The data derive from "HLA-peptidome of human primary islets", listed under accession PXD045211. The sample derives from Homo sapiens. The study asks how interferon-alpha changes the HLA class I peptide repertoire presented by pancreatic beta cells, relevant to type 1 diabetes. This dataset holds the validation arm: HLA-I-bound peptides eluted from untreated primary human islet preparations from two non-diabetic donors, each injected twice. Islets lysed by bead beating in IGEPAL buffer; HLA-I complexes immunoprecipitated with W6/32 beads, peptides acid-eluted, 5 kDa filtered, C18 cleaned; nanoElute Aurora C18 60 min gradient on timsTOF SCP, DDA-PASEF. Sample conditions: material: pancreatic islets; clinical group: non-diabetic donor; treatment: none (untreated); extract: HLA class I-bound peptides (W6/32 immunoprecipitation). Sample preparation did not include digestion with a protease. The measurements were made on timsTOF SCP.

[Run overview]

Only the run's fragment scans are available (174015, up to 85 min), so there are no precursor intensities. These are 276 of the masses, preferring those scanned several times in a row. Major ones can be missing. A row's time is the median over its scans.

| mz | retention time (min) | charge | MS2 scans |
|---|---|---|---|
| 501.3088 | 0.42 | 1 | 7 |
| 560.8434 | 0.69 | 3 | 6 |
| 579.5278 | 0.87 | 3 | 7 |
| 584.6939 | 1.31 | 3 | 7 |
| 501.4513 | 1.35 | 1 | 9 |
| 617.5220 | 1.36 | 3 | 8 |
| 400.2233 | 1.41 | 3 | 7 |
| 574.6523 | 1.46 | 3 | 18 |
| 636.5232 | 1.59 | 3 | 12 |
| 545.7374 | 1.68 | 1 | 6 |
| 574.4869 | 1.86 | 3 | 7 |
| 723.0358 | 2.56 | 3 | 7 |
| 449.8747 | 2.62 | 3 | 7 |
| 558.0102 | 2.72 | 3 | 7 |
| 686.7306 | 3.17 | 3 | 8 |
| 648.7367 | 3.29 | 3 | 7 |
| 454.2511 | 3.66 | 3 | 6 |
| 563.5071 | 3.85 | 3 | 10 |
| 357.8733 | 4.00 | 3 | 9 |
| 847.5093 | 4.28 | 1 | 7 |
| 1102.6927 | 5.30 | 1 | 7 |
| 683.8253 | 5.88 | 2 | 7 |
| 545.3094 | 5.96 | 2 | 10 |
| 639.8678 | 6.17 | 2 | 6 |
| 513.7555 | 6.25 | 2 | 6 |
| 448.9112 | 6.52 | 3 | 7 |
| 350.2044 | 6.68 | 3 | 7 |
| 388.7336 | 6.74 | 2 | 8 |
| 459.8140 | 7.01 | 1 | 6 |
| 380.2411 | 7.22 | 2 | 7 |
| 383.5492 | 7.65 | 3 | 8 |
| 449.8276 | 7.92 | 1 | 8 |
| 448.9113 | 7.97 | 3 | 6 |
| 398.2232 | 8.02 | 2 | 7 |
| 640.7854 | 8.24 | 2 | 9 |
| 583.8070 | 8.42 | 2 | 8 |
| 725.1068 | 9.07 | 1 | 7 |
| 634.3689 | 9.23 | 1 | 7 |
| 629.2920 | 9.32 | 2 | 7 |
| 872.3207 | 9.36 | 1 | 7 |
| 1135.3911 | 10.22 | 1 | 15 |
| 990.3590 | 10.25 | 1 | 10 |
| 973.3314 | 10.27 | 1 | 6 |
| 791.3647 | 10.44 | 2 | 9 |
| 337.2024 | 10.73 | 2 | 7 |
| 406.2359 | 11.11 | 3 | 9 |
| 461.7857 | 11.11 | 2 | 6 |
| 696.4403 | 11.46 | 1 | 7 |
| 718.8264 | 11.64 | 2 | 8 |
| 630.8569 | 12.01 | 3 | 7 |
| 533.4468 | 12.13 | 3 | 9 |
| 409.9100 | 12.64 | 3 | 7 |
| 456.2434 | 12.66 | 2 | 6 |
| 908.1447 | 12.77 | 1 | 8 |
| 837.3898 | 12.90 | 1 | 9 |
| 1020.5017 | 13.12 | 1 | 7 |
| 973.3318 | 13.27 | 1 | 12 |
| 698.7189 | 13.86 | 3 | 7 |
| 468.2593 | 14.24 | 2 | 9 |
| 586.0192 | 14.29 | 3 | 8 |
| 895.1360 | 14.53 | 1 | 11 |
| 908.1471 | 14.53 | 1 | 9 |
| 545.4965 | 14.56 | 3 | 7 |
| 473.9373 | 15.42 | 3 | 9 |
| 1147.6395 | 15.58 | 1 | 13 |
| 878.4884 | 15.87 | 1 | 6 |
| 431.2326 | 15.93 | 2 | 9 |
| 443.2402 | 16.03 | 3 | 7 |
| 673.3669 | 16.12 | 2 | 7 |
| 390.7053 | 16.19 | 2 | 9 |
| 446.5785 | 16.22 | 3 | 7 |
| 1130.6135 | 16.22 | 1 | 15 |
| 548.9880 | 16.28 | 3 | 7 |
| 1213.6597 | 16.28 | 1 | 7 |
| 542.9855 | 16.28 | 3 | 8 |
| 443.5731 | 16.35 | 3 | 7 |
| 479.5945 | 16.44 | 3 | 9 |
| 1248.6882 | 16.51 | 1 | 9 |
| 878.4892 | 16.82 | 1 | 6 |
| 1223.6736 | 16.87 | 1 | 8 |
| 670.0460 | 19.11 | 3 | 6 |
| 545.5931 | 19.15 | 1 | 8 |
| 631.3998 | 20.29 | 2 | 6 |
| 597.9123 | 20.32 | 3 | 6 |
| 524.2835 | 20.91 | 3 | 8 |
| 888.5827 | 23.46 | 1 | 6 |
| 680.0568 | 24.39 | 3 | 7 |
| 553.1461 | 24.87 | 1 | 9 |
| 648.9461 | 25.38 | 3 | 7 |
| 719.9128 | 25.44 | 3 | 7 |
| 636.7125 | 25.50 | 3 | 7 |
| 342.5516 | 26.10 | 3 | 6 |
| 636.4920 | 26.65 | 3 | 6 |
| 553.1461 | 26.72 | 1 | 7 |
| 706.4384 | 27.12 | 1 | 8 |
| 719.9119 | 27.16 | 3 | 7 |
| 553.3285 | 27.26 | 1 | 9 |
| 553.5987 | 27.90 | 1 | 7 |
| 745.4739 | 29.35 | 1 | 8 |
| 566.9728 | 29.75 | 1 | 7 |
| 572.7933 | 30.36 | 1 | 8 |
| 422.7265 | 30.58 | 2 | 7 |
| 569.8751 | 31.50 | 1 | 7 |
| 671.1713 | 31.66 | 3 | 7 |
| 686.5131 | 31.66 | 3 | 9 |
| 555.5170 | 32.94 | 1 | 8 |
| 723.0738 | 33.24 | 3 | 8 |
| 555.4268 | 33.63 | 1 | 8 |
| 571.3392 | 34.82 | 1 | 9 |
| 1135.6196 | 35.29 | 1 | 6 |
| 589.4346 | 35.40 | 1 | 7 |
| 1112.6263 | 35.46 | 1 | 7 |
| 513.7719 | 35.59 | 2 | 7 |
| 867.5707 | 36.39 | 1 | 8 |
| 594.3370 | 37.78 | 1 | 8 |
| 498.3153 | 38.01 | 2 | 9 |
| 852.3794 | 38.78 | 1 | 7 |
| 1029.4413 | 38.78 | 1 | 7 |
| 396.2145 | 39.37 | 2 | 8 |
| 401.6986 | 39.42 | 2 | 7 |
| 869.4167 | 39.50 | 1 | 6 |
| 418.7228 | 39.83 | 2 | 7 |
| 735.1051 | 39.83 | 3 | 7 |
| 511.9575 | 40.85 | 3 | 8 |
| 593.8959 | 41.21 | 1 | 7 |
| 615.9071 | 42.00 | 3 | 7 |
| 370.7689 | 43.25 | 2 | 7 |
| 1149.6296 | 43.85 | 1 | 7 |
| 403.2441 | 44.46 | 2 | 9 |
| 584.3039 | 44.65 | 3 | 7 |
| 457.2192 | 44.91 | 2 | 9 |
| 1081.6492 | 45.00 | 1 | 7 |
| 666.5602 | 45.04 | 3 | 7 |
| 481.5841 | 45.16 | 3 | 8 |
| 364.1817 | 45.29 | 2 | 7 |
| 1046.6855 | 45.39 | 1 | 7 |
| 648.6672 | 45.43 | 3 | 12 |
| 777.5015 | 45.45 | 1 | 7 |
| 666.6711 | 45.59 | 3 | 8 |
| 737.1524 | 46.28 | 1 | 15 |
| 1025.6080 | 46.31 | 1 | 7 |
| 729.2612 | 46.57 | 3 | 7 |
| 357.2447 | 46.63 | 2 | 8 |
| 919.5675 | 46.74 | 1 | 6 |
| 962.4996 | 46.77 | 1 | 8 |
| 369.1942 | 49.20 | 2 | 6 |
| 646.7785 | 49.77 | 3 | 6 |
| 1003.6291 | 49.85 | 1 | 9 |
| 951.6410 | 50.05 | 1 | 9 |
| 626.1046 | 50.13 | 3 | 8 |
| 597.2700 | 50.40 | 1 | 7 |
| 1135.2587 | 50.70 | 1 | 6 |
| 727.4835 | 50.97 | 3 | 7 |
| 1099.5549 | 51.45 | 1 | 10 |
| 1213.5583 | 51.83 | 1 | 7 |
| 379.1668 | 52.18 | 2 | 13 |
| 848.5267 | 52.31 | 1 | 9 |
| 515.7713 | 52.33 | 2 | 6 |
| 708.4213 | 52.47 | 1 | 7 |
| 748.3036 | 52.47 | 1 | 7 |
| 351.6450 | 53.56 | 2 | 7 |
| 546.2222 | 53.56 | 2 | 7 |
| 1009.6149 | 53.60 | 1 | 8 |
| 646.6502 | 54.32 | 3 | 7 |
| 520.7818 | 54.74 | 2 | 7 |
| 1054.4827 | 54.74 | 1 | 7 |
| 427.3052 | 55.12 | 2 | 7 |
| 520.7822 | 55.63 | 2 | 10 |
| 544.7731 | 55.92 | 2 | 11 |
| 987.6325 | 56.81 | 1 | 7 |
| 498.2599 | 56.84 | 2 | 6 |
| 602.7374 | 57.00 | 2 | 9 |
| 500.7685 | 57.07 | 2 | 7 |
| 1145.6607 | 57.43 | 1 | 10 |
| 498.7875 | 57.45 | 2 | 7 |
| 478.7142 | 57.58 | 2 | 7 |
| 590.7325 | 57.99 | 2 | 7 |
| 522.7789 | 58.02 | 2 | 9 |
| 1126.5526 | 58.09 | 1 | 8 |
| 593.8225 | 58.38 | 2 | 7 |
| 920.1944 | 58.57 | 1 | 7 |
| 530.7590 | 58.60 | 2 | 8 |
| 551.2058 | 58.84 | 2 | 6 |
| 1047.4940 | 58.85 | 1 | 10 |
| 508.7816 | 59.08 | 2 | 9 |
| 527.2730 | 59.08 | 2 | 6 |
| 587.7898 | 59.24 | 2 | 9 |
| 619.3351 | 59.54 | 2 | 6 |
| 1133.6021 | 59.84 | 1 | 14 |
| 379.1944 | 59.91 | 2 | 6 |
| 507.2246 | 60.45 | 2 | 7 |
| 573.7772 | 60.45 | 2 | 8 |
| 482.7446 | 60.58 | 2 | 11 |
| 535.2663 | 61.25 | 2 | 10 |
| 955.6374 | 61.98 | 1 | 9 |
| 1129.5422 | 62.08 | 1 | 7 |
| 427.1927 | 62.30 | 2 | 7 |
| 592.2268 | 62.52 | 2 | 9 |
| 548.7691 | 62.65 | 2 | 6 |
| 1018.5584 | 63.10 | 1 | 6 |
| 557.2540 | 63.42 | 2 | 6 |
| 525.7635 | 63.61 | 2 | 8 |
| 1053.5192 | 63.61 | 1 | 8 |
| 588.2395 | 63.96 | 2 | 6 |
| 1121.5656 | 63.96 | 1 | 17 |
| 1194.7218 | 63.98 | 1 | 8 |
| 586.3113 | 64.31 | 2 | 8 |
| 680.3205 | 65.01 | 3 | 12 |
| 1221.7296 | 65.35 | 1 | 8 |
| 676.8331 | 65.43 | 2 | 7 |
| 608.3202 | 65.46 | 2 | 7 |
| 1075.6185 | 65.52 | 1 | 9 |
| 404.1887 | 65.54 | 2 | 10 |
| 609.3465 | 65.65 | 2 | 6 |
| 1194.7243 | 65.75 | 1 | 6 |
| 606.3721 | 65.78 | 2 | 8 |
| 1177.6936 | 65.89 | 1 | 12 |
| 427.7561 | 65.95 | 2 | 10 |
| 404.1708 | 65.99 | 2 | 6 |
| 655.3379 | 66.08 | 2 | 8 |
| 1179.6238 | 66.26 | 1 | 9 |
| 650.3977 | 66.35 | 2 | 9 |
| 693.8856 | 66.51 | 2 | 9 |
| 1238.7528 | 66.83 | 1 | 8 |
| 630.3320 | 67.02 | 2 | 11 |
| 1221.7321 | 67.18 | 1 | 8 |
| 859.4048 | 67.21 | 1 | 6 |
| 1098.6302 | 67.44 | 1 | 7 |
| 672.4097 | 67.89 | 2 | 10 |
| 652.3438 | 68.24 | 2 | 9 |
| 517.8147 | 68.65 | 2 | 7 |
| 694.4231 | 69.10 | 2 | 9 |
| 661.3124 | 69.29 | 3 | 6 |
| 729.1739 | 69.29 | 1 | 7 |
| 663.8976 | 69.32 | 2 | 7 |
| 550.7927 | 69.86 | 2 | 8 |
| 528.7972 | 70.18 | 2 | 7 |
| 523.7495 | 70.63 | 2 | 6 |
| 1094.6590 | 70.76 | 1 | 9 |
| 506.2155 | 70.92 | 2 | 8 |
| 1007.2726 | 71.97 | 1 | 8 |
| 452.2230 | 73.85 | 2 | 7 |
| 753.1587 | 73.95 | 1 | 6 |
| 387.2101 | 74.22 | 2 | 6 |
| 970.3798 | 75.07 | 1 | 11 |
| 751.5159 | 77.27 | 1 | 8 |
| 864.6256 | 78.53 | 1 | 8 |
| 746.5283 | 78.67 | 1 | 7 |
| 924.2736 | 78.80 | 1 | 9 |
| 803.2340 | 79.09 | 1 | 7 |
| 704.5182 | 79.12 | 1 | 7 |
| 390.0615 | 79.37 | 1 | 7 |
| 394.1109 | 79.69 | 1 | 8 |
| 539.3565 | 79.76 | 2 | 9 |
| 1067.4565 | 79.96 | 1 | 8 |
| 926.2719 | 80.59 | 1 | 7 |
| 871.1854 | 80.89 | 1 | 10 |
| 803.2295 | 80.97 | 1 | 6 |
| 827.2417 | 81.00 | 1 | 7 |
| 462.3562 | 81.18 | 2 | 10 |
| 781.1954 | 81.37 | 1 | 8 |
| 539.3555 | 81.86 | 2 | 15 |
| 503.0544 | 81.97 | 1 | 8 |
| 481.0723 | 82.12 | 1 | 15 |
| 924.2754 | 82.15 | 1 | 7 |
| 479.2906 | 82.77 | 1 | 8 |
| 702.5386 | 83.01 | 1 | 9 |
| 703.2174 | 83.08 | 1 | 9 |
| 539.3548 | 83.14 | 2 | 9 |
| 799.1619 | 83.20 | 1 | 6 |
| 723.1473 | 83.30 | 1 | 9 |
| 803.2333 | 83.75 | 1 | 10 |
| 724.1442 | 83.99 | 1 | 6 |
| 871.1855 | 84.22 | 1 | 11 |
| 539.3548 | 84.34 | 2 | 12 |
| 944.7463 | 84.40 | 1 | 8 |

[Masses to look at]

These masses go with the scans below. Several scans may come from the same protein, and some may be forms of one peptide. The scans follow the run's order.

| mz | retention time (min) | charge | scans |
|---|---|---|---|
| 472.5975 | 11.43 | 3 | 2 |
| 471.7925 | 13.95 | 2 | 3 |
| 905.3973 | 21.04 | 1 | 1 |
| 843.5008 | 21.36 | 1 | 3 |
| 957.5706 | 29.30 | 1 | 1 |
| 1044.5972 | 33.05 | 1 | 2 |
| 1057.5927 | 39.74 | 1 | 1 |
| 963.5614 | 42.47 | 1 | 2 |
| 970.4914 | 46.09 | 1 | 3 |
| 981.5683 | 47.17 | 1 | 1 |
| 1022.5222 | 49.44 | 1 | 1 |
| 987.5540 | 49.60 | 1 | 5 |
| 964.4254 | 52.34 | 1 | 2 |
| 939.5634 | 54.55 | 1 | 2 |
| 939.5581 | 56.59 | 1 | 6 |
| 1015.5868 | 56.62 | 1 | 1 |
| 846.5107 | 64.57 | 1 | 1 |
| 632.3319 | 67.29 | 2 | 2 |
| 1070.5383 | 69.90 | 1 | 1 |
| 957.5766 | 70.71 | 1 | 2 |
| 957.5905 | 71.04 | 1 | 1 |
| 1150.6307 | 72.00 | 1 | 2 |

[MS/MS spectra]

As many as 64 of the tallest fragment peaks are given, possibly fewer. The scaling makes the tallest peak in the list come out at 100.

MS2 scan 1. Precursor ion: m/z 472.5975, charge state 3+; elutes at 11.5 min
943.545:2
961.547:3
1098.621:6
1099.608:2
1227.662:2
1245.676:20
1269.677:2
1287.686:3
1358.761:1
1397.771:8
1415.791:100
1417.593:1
Annotation:
y8: 961.547
y10 +FH: 1245.676
y11 +L: 1358.761
b11: 1269.677
y8-H2O: 943.545
y10-H2O: 1227.662
parent: 1415.791
Proposed peptide: GLFHSDRSKLQK
Estimated probability: 0.90
Other contenders: none close
Protein: Polyhomeotic-like protein 2 (PHC2, Q8IXK0)

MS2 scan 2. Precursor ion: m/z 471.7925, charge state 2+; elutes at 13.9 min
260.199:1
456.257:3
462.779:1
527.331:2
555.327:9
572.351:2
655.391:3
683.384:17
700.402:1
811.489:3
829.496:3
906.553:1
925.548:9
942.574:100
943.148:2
Annotation:
y2 +KL: 260.199
b4: 456.257
b5 +V: 555.327
b6 +Q: 683.384
b7 +K: 811.489
a5: 527.331
a6: 655.391
parent-H2O²⁺: 462.779
parent: 942.574
Proposed peptide: VRAEVQKL
Estimated probability: 0.95
Other contenders: none close
Protein: Eukaryotic initiation factor 4A-I (EIF4A1, P60842)

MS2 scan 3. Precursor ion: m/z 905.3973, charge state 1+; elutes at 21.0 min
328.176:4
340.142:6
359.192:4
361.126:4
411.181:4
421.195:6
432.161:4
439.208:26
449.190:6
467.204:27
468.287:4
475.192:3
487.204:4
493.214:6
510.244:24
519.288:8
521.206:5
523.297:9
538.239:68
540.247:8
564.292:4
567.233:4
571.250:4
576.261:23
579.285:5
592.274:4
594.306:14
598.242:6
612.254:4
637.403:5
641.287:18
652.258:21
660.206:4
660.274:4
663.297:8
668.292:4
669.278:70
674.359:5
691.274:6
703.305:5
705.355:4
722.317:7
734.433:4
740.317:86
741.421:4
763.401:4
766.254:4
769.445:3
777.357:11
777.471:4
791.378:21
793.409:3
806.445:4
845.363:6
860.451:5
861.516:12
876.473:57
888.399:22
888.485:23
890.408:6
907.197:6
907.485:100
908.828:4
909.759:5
Annotation:
y4: 439.208
y5 +H: 576.261
y6 +S: 663.297
y7 +N: 777.357
b5: 467.204
b6 +A: 538.239
b7 +M: 669.278
b8 +A: 740.317
y4-H2O: 421.195
b5-H2O: 449.190
b6-NH3: 521.206
b7-NH3: 652.258
b8-H2O: 722.317
a6: 510.244
a7: 641.287
int HAM: 340.142
int HAMA: 411.181
Proposed peptide: AGNSHAMAF
Estimated probability: 0.99
Other contenders: none close
Protein: Protein sel-1 homolog 1 (SEL1L, Q9UBV2)

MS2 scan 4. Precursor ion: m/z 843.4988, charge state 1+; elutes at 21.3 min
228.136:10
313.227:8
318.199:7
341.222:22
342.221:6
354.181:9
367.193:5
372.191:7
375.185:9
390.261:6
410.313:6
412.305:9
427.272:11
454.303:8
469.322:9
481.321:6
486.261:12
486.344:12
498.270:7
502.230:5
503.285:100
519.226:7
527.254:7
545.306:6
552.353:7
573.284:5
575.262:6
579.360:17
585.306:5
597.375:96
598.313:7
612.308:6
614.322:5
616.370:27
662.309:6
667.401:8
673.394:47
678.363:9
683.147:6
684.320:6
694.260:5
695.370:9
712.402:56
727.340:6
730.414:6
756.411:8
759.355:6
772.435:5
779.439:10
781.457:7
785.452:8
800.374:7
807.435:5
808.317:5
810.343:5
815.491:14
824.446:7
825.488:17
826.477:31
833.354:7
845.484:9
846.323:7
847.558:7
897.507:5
Annotation:
y3 +QDI: 375.185
y4 +K: 503.285
y5 +I: 616.370
y6 +G: 673.394
b3 +GLG: 228.136
b4 +I: 341.222
b5 +K: 469.322
b6 +Q: 597.375
b7 +D: 712.402
y4-NH3: 486.261
b6-H2O: 579.360
b7-NH3: 695.370
a4: 313.227
parent-H2O: 825.488
parent-NH3: 826.477
int KQD: 372.191
int GIKQ: 427.272
b4 M+1: 342.221
Proposed peptide: GLGIKQDI
Estimated probability: 0.99
Other contenders: none close
Protein: Protein sel-1 homolog 1 (SEL1L, Q9UBV2)

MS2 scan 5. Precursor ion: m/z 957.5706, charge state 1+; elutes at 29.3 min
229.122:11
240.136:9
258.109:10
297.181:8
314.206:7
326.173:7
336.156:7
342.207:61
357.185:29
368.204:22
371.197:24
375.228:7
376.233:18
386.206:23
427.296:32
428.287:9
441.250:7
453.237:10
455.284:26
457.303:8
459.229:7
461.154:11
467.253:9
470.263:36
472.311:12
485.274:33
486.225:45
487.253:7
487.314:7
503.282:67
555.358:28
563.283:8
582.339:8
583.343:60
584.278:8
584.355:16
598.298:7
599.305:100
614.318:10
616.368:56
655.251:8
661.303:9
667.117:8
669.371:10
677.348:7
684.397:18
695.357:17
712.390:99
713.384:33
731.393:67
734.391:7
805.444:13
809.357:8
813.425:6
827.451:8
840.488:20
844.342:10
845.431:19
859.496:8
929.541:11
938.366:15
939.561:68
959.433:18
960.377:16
Annotation:
y3 +EKV: 375.228
y4 +Q: 503.282
y5 +I: 616.368
y6 +D: 731.393
b3 +IID: 342.207
b4 +I: 455.284
b5 +Q: 583.343
b6 +E: 712.390
b7 +K: 840.488
y4-H2O: 485.274
y6-H2O: 713.384
y7-NH3: 827.451
b6-NH3: 695.357
a3: 314.206
a4: 427.296
a5: 555.358
a6: 684.397
parent-H2O: 939.561
int ID: 229.122
int QE: 258.109
int IQE: 371.197
int QEK: 386.206
int IDIQ: 470.263
int DIQE: 486.225
b5 M+1: 584.355
Proposed peptide: IIDIQEKV
Estimated probability: 0.99
Other contenders: none close
Protein: Nucleoprotein TPR (TPR, P12270)

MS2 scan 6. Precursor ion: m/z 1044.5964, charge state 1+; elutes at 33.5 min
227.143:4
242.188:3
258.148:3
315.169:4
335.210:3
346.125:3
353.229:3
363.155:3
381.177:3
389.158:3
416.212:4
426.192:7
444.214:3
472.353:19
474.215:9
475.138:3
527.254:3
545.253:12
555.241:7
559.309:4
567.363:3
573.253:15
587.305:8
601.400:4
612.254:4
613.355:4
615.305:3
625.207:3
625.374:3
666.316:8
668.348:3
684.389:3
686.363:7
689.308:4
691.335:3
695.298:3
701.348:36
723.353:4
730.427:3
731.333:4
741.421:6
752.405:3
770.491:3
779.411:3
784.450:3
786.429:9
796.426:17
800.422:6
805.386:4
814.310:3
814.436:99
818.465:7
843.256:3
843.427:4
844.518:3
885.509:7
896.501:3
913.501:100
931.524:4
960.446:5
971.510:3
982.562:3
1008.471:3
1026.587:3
Annotation:
y4: 472.353
y5 +E: 601.400
y6 +E: 730.427
b3 +VQS: 315.169
b4 +E: 444.214
b5 +E: 573.253
b6 +K: 701.348
b7 +L: 814.436
b8 +V: 913.501
b4-H2O: 426.192
b5-H2O: 555.241
b7-H2O: 796.426
b8-NH3: 896.501
a4: 416.212
a5: 545.253
a8: 885.509
parent-H2O: 1026.587
int KL: 242.188
int EK: 258.148
int SEE: 346.125
int SEEK: 474.215
Proposed peptide: VQSEEKLVI
Estimated probability: 0.99
Other contenders: none close
Protein: Exocyst complex component 4 (EXOC4, Q96A65)

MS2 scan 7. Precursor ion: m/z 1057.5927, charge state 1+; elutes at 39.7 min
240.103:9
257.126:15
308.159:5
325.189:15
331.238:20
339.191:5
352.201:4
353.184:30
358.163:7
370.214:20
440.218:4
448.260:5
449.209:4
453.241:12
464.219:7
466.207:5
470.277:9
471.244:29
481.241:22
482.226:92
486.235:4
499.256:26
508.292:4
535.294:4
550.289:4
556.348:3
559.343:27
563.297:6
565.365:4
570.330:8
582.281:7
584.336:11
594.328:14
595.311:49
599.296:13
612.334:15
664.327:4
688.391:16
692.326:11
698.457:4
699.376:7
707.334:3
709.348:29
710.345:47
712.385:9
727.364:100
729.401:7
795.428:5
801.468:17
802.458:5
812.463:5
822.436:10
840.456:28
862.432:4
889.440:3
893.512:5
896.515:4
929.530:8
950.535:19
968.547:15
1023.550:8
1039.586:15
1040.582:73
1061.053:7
Annotation:
y3 +LKA: 331.238
y5 +LD: 559.343
y6 +E: 688.391
y7 +I: 801.468
y8 +Q: 929.530
b2 +QQ: 257.126
b3 +I: 370.214
b4 +E: 499.256
b5 +L: 612.334
b6 +D: 727.364
b7 +L: 840.456
b8 +K: 968.547
b4-H2O: 481.241
b4-NH3: 482.226
b5-H2O: 594.328
b5-NH3: 595.311
b6-H2O: 709.348
b6-NH3: 710.345
b7-H2O: 822.436
b8-H2O: 950.535
a5: 584.336
a6: 699.376
a7: 812.463
parent-H2O: 1039.586
parent-NH3: 1040.582
int ELD: 358.163
int IELD: 471.244
y7 M+1: 802.458
Proposed peptide: QQIELDLKA
Estimated probability: 0.99
Other contenders: none close
Protein: Eukaryotic initiation factor 4A-I (EIF4A1, P60842)

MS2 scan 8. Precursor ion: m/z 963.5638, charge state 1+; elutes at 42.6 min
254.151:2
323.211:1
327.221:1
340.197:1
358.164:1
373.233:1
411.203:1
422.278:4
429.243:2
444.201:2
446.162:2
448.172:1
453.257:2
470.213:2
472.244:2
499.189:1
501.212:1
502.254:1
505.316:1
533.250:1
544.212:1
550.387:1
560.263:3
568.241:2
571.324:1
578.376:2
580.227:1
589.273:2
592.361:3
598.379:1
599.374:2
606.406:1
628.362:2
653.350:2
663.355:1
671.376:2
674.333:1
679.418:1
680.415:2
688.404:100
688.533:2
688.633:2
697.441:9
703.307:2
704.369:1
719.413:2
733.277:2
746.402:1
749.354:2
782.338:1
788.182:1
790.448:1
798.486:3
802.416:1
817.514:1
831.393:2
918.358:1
Annotation:
y6: 688.404
b3 +FKP: 373.233
b5 +PK: 598.379
b6 +V: 697.441
b7 +T: 798.486
y6-NH3: 671.376
b4-NH3: 453.257
b6-H2O: 679.418
b6-NH3: 680.415
int KPP: 323.211
int PPKV: 422.278
Proposed peptide: FKPPKVTF
Estimated probability: 0.90
Other contenders: none close
Protein: Ubiquitin-conjugating enzyme E2 E1 (UBE2E1, P51965) (or a close relative)

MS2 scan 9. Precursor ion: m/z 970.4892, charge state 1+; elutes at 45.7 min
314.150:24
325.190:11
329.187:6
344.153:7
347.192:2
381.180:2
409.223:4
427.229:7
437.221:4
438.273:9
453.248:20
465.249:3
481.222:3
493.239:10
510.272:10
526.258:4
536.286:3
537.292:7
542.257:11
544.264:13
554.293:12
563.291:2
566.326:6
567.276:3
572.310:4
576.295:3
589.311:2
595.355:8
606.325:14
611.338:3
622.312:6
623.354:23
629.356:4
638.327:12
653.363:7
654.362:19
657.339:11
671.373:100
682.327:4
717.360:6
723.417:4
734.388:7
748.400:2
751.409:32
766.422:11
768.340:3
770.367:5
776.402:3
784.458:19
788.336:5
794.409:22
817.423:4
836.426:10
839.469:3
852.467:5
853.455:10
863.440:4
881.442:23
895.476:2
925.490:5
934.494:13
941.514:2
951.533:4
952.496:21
Annotation:
y3 +HSA: 314.150
y4 +L: 427.229
y5 +D: 542.257
y7 +LD: 770.367
b5: 544.264
b6 +L: 657.339
b7 +H: 794.409
b8 +S: 881.442
y4-H2O: 409.223
b5-H2O: 526.258
b7-H2O: 776.402
b8-H2O: 863.440
a6: 629.356
a7: 766.422
a8: 853.455
parent-H2O: 952.496
Proposed peptide: SLLDDLHSA
Estimated probability: 0.99
Other contenders: none close
Protein: Protein zyg-11 homolog B (ZYG11B, Q9C0D3)
Probable co-eluting peptide: GQLPNLQTV (1+, m/z 969.55): y3 347.192, b5 510.272, b6 623.354, y6 671.373, b7 751.409, y7 784.458, b8 852.467

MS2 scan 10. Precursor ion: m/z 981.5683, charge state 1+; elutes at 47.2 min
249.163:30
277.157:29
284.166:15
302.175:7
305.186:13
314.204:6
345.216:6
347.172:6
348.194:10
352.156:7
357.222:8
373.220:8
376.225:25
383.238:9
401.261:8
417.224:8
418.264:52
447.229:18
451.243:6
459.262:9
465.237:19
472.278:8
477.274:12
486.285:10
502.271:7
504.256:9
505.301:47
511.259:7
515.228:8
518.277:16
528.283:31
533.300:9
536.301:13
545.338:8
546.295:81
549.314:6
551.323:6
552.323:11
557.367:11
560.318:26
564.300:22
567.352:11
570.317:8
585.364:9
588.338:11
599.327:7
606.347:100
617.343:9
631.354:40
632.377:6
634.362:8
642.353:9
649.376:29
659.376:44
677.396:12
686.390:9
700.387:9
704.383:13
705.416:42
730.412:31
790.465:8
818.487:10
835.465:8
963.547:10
Annotation:
y3 +ASK: 305.186
y4 +L: 418.264
y5 +S: 505.301
y6 +T: 606.347
y7 +V: 705.416
y8 +L: 818.487
b2 +YL: 277.157
b3 +V: 376.225
b4 +T: 477.274
b5 +S: 564.300
b6 +L: 677.396
b8 +AS: 835.465
y6-H2O: 588.338
b4-H2O: 459.262
b5-H2O: 546.295
b6-H2O: 659.376
b7-H2O: 730.412
a2: 249.163
parent-H2O: 963.547
int TSL-H2O: 284.166
int TSL: 302.175
int LVT: 314.204
Proposed peptide: YLVTSLASK
Estimated probability: 0.99
Other contenders: none close
Protein: Exportin-2 (CSE1L, P55060)

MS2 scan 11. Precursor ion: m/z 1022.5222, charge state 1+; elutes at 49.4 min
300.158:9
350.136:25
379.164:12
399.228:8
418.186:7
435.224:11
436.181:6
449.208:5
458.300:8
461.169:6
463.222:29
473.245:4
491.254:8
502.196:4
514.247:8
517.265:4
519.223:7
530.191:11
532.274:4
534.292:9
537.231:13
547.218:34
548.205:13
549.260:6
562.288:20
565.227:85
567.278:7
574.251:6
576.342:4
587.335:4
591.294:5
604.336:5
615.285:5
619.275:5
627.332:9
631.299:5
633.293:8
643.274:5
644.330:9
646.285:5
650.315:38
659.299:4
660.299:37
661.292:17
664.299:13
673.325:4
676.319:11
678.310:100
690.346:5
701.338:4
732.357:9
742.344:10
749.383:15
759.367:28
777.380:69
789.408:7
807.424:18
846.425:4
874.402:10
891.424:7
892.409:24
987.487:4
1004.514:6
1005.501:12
Annotation:
y4: 458.300
y5 +E: 587.335
y7 +YG: 807.424
b3 +SQY: 379.164
b4 +G: 436.181
b5 +E: 565.227
b6 +I: 678.310
b7 +V: 777.380
b8 +N: 891.424
y6-NH3: 627.332
y7-H2O: 789.408
b5-H2O: 547.218
b5-NH3: 548.205
b6-H2O: 660.299
b6-NH3: 661.292
b7-H2O: 759.367
b8-NH3: 874.402
a5: 537.231
a6: 650.315
a7: 749.383
parent-H2O: 1004.514
parent-NH3: 1005.501
int GEI: 300.158
int YGE: 350.136
int GEIV: 399.228
int YGEI: 463.222
Proposed peptide: SQYGEIVNI
Estimated probability: 0.99
Other contenders: none close
Protein: RNA-binding motif protein, X-linked 2 (RBMX2, Q9Y388)

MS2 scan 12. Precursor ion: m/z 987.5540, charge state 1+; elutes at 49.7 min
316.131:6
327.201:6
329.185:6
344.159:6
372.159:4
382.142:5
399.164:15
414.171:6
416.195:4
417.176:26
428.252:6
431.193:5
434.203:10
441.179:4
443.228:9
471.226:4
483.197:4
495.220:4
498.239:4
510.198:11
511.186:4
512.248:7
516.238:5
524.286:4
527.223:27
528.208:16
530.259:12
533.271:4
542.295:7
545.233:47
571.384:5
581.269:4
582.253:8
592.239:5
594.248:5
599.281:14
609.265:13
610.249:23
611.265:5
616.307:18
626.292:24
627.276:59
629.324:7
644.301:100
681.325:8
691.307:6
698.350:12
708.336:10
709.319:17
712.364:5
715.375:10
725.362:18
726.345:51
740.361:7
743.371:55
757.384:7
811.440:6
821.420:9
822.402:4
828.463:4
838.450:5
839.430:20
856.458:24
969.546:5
Annotation:
y5: 571.384
b3 +NSN: 316.131
b4 +T: 417.176
b5 +Q: 545.233
b6 +V: 644.301
b7 +V: 743.371
b8 +L: 856.458
b4-H2O: 399.164
b5-H2O: 527.223
b5-NH3: 528.208
b6-H2O: 626.292
b6-NH3: 627.276
b7-H2O: 725.362
b7-NH3: 726.345
b8-H2O: 838.450
b8-NH3: 839.430
a6: 616.307
a7: 715.375
a8: 828.463
parent-H2O: 969.546
int QVV: 327.201
int TQV: 329.185
int NTQ: 344.159
int TQVV: 428.252
int SNTQ: 431.193
int NTQV: 443.228
Proposed peptide: NSNTQVVLL
Estimated probability: 0.99
Other contenders: none close
Protein: Eukaryotic initiation factor 4A-I (EIF4A1, P60842)

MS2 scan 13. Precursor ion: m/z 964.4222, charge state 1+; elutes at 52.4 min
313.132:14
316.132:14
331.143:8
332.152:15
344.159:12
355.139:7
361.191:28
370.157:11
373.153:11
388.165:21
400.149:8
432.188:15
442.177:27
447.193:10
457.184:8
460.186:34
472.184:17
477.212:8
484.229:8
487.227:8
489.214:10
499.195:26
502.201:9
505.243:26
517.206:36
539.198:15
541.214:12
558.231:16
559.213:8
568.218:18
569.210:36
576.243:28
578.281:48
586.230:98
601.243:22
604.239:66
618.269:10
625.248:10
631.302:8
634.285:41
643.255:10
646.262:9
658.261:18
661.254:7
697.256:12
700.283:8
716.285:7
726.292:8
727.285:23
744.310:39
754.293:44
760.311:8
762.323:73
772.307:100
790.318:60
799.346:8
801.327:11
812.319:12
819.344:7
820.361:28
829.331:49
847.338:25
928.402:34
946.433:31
Annotation:
y3 +WGV: 361.191
y5 +GS: 505.243
y6 +E: 634.285
y7 +W: 820.361
b3 +GSW: 331.143
b4 +E: 460.186
b5 +G: 517.206
b6 +S: 604.239
b7 +W: 790.318
b8 +G: 847.338
y5-H2O: 487.227
b4-H2O: 442.177
b5-H2O: 499.195
b6-H2O: 586.230
b7-H2O: 772.307
b8-H2O: 829.331
a4: 432.188
a5: 489.214
a6: 576.243
a7: 762.323
a8: 819.344
int WE: 316.132
int WEG-H2O: 355.139
int WEG: 373.153
int GSWG: 388.165
Proposed peptide: GSWEGSWGV
Estimated probability: 0.99
Other contenders: none close
Protein: Lanosterol synthase (LSS, P48449)

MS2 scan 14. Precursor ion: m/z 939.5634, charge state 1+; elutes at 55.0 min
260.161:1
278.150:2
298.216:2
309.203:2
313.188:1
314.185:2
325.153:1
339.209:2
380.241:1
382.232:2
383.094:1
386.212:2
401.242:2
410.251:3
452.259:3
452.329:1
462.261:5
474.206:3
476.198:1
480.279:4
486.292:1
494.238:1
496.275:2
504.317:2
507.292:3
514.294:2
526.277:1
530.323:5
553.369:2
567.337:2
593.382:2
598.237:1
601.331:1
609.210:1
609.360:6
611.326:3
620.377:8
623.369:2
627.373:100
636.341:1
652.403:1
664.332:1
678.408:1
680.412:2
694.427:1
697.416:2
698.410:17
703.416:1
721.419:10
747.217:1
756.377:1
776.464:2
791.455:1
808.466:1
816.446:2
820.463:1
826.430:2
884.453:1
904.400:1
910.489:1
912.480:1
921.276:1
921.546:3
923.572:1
Annotation:
y5: 530.323
y6 +P: 627.373
y7 +A: 698.410
b3 +LQA: 313.188
b4 +P: 410.251
b5 +P: 507.292
b6 +L: 620.377
b7 +T: 721.419
b8 +S: 808.466
y6-H2O: 609.360
y7-H2O: 680.412
b7-H2O: 703.416
parent-H2O: 921.546
int PPLTS: 496.275
Proposed peptide: LQAPPLTSL
Estimated probability: 0.99
Other contenders: none close
Protein: Cytoplasmic dynein 2 intermediate chain 2 (DYNC2I2, Q96EX3)

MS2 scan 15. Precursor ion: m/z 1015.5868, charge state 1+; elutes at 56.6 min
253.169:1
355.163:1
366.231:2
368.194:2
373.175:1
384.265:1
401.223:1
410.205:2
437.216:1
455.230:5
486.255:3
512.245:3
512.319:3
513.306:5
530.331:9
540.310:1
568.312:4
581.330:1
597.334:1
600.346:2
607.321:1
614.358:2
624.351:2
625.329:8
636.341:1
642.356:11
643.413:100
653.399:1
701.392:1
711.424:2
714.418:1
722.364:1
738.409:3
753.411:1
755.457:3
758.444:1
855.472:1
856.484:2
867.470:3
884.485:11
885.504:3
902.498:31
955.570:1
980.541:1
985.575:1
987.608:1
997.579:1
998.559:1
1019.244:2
Annotation:
y4: 530.331
y5 +L: 643.413
y6 +D: 758.444
b4: 373.175
b5 +L: 486.255
b6 +R: 642.356
b7 +L: 755.457
b8 +E: 884.485
y4-H2O: 512.319
y4-NH3: 513.306
b4-H2O: 355.163
b6-H2O: 624.351
b6-NH3: 625.329
b7-NH3: 738.409
b8-NH3: 867.470
a6: 614.358
a8: 856.484
parent-H2O: 997.579
parent-NH3: 998.559
Proposed peptide: GLSDLRLEL
Estimated probability: 0.95
Other contenders: none close
Protein: Exocyst complex component 4 (EXOC4, Q96A65)

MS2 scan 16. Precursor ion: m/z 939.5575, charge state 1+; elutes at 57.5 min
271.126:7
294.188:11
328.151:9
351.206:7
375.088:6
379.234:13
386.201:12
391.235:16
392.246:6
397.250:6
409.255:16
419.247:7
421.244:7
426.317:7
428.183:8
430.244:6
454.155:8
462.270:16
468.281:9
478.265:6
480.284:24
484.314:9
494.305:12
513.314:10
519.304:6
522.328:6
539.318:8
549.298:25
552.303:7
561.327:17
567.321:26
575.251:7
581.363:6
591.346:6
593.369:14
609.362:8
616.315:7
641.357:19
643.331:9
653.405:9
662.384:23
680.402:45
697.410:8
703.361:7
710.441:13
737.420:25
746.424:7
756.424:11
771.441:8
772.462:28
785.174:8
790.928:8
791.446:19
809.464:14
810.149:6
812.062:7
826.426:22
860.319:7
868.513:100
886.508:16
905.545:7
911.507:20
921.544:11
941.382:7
Annotation:
y5: 561.327
y8 +PPL: 868.513
b4: 379.234
b5 +T: 480.284
b6 +S: 567.321
b7 +L: 680.402
b5-H2O: 462.270
b6-H2O: 549.298
b7-H2O: 662.384
b8-NH3: 791.446
a6: 539.318
parent-H2O: 921.544
int PPLTSL: 609.362
Proposed peptide: APPLTSLQL
Estimated probability: 0.99
Other contenders: none close
Protein: Cytoplasmic dynein 2 intermediate chain 2 (DYNC2I2, Q96EX3)

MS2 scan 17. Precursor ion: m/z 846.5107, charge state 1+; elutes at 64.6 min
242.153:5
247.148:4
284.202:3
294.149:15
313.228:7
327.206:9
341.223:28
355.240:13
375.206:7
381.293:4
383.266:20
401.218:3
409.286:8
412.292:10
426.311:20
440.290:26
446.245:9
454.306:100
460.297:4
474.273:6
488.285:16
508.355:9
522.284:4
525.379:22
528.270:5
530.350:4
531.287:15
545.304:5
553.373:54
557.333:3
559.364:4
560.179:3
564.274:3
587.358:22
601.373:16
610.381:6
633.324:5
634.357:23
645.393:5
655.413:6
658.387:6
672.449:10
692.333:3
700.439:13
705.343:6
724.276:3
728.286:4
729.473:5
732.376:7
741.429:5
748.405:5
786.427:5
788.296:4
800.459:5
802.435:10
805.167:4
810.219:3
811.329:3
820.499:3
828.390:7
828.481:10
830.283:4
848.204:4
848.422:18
Annotation:
y3 +GAF: 294.149
y7: 634.357
b4: 383.266
b5 +A: 454.306
b6 +V: 553.373
y4-H2O: 375.206
a5: 426.311
a6: 525.379
int LGA: 242.153
int LLG: 284.202
int LGAV: 341.223
int LLGA: 355.240
Proposed peptide: VLLGAVGAF
Estimated probability: 0.95
Other contenders: none close
Protein: Integrin alpha-E (ITGAE, P38570)

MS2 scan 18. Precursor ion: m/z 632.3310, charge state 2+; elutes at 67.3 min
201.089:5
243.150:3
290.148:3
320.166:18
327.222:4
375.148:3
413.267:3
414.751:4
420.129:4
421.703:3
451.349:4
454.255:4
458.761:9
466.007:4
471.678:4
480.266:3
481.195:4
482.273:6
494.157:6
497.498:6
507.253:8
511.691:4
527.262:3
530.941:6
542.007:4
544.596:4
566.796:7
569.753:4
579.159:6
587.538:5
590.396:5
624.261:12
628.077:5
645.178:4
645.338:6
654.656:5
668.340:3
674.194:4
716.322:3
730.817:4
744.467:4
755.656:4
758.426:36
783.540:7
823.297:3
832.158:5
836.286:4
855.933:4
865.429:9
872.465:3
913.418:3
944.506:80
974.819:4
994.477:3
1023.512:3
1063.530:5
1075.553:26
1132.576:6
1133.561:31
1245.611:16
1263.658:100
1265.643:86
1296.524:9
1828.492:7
Annotation:
y3 +MGL: 320.166
y8: 994.477
b4: 482.273
b5 +Y: 645.338
b6 +L: 758.426
b7 +W: 944.506
b8 +M: 1075.553
b9 +G: 1132.576
b9²⁺: 566.796
parent: 1263.658
int WMG: 375.148
Proposed peptide: RIPDYLWMGL
Estimated probability: 0.99
Other contenders: none close
Protein: Lanosterol synthase (LSS, P48449)

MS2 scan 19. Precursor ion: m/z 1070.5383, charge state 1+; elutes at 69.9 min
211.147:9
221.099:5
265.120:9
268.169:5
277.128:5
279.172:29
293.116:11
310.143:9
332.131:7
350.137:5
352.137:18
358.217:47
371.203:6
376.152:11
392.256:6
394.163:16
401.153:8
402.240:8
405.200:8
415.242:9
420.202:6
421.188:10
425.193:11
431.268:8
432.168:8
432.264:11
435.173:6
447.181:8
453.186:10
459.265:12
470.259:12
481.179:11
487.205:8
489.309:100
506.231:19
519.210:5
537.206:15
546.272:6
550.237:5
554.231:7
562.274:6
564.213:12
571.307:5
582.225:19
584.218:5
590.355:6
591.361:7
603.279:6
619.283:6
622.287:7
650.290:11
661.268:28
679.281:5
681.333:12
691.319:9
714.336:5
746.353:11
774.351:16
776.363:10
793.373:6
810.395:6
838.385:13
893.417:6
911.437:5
Annotation:
y2 +FL: 279.172
y3 +L: 392.256
y4 +P: 489.309
y5 +T: 590.355
b3 +GMY: 352.137
b4 +E: 481.179
b5 +T: 582.225
b6 +P: 679.281
b5-H2O: 564.213
b6-H2O: 661.268
b7-H2O: 774.351
a4: 453.186
a5: 554.231
int PLF: 358.217
int YET-H2O: 376.152
int YET: 394.163
int TPLF: 459.265
Proposed peptide: GMYETPLFL
Estimated probability: 0.99
Other contenders: none close
Protein: Nucleoprotein TPR (TPR, P12270)

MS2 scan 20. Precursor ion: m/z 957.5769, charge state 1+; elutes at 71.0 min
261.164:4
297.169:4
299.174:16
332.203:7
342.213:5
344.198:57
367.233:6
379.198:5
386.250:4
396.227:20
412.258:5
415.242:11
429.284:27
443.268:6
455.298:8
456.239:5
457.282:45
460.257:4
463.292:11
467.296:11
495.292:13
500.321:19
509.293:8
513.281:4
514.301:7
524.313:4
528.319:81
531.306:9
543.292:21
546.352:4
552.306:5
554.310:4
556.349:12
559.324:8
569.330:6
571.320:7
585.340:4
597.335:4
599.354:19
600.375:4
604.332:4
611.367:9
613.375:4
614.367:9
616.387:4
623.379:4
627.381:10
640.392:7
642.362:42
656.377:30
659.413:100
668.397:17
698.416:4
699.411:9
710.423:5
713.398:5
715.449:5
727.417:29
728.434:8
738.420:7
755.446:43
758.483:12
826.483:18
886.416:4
Annotation:
y4: 463.292
y6 +PV: 659.413
y7 +V: 758.483
b3 +AQV: 299.174
b4 +P: 396.227
b5 +V: 495.292
b6 +F: 642.362
b7 +L: 755.446
b8 +A: 826.483
b4-NH3: 379.198
b7-NH3: 738.420
a5: 467.296
a6: 614.367
int FLA: 332.203
int PVF: 344.198
int VPVF: 443.268
int PVFL: 457.282
int PVFLA: 528.319
Proposed peptide: AQVPVFLAL
Estimated probability: 0.99
Other contenders: none close
Protein: Protein sel-1 homolog 1 (SEL1L, Q9UBV2)

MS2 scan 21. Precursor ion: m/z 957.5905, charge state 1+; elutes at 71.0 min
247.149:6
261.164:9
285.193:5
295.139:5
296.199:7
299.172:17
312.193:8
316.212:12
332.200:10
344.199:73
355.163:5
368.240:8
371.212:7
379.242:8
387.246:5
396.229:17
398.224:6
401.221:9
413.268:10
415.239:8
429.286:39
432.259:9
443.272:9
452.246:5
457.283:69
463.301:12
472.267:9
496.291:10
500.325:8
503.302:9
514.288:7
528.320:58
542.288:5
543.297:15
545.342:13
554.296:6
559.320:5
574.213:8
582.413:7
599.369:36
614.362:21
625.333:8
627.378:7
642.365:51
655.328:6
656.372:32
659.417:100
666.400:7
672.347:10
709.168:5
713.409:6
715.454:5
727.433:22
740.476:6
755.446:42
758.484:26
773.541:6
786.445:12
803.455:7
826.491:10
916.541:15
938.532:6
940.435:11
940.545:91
The same precursor as scan 20 and at about the same time. The peaks in common include scan 20's b3, b4, b6, b7, b8, y4, y6 and y7.
Annotation:
y4: 463.301
y6 +PV: 659.417
y7 +V: 758.484
b3 +AQV: 299.172
b4 +P: 396.229
b6 +VF: 642.365
b7 +L: 755.446
b8 +A: 826.491
b6-NH3: 625.333
a6: 614.362
parent-NH3: 940.545
int VPV: 296.199
int FLA: 332.200
int PVF: 344.199
int VPVF: 443.272
int PVFL: 457.283
int PVFLA: 528.320
Proposed peptide: AQVPVFLAL
Estimated probability: 0.99
Other contenders: none close
Protein: Protein sel-1 homolog 1 (SEL1L, Q9UBV2)

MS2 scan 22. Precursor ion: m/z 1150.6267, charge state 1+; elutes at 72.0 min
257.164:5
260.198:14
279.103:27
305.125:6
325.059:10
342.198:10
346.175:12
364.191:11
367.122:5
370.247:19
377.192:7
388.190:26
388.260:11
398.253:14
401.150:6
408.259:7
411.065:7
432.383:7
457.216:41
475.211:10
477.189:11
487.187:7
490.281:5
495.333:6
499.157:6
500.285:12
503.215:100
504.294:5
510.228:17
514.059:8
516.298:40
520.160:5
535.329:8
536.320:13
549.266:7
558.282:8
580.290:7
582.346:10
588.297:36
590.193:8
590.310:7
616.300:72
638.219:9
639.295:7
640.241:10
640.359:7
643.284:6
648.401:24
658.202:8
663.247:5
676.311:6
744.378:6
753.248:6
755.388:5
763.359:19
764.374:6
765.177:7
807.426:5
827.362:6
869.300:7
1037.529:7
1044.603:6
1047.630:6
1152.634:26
Annotation:
y2 +KL: 260.198
y3 +Q: 388.260
y4 +F: 535.329
y5 +I: 648.401
b3 +(pyro)-QIY: 388.190
b4 +D: 503.215
b5 +I: 616.300
b6 +F: 763.359
y3-H2O: 370.247
a5: 588.297
b6 M+1: 764.374
Proposed peptide: (pyro)-QIYDIFQKL
Estimated probability: 0.99
Other contenders: none close
Protein: Eukaryotic initiation factor 4A-I (EIF4A1, P60842)

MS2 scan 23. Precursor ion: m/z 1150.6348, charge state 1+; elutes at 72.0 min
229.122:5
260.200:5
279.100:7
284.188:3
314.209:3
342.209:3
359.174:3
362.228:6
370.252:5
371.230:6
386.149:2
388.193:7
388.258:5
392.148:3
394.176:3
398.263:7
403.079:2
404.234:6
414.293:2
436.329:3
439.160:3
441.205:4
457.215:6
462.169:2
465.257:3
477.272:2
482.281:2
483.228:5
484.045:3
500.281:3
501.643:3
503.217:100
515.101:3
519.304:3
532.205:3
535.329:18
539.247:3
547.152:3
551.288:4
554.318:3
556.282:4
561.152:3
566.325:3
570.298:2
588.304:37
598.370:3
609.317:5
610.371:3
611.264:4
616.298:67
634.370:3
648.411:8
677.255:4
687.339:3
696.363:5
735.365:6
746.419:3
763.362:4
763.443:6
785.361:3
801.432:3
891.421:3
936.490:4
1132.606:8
The same precursor as scan 22 and at about the same time. Recurring here: scan 22's b3, b4, b5, b6, y2, y3, y4 and y5.
Annotation:
y2 +KL: 260.200
y3 +Q: 388.258
y4 +F: 535.329
y5 +I: 648.411
y6 +D: 763.443
b3 +(pyro)-QIY: 388.193
b4 +D: 503.217
b5 +I: 616.298
b6 +F: 763.362
b7 +Q: 891.421
y3-H2O: 370.252
y6-NH3: 746.419
a5: 588.304
parent-H2O: 1132.606
int DI: 229.122
int YD: 279.100
int FQK: 404.234
int YDIF: 539.247
Proposed peptide: (pyro)-QIYDIFQKL
Estimated probability: 0.99
Other contenders: none close
Protein: Eukaryotic initiation factor 4A-I (EIF4A1, P60842)

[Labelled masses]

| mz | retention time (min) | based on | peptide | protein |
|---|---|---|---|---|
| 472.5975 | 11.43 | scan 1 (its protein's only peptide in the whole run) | GLFHSDRSKLQK | PHC2 (rests on one peptide) |
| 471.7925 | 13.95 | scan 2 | VRAEVQKL | EIF4A1 |
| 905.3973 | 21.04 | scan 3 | AGNSHAMAF | SEL1L |
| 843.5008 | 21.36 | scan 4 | GLGIKQDI | SEL1L |
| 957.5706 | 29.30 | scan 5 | IIDIQEKV | TPR |
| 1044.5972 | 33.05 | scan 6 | VQSEEKLVI | EXOC4 |
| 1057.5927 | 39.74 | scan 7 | QQIELDLKA | EIF4A1 |
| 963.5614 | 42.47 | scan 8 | FKPPKVTF | UBE2E1 (or a close relative) |
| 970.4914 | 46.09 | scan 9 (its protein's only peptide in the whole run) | SLLDDLHSA | ZYG11B (rests on one peptide) |
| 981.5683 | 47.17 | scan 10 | YLVTSLASK | CSE1L |
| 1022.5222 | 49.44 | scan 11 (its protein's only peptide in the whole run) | SQYGEIVNI | RBMX2 (rests on one peptide) |
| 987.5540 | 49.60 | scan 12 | NSNTQVVLL | EIF4A1 |
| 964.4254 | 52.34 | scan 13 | GSWEGSWGV | LSS |
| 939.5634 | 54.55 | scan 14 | LQAPPLTSL | DYNC2I2 |
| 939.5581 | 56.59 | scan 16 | APPLTSLQL | DYNC2I2 |
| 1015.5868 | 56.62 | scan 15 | GLSDLRLEL | EXOC4 |
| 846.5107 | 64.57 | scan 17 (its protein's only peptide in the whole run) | VLLGAVGAF | ITGAE (rests on one peptide) |
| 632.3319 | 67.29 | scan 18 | RIPDYLWMGL | LSS |
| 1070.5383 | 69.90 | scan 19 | GMYETPLFL | TPR |
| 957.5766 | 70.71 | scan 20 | AQVPVFLAL | SEL1L |
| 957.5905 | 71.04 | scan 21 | AQVPVFLAL | SEL1L |
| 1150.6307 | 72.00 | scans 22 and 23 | (pyro)-QIYDIFQKL | EIF4A1 |

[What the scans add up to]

- Scans 2, 7, 12, 22 and 23: 4 peptides of Eukaryotic initiation factor 4A-I (EIF4A1, P60842). These scans cover residues 92-100, 140-147 and 195-212 of its 406 residues.
- Scans 3, 4, 20 and 21: 3 peptides of Protein sel-1 homolog 1 (SEL1L, Q9UBV2). These scans cover residues 407-415, 677-684 and 701-709 of its 794 residues.
- Scans 5 and 19: 2 peptides of Nucleoprotein TPR (TPR, P12270). These scans cover residues 1421-1428 and 2192-2200 of its 2363 residues.
- Scans 6 and 15: 2 peptides of Exocyst complex component 4 (EXOC4, Q96A65). These scans cover residues 173-181 and 627-635 of its 974 residues.
- Scans 13 and 18: 2 peptides of Lanosterol synthase (LSS, P48449). These scans cover residues 364-373 and 575-583 of its 732 residues.
- Scans 14 and 16: 2 peptides of Cytoplasmic dynein 2 intermediate chain 2 (DYNC2I2, Q96EX3). These scans cover residues 423-433 of its 536 residues.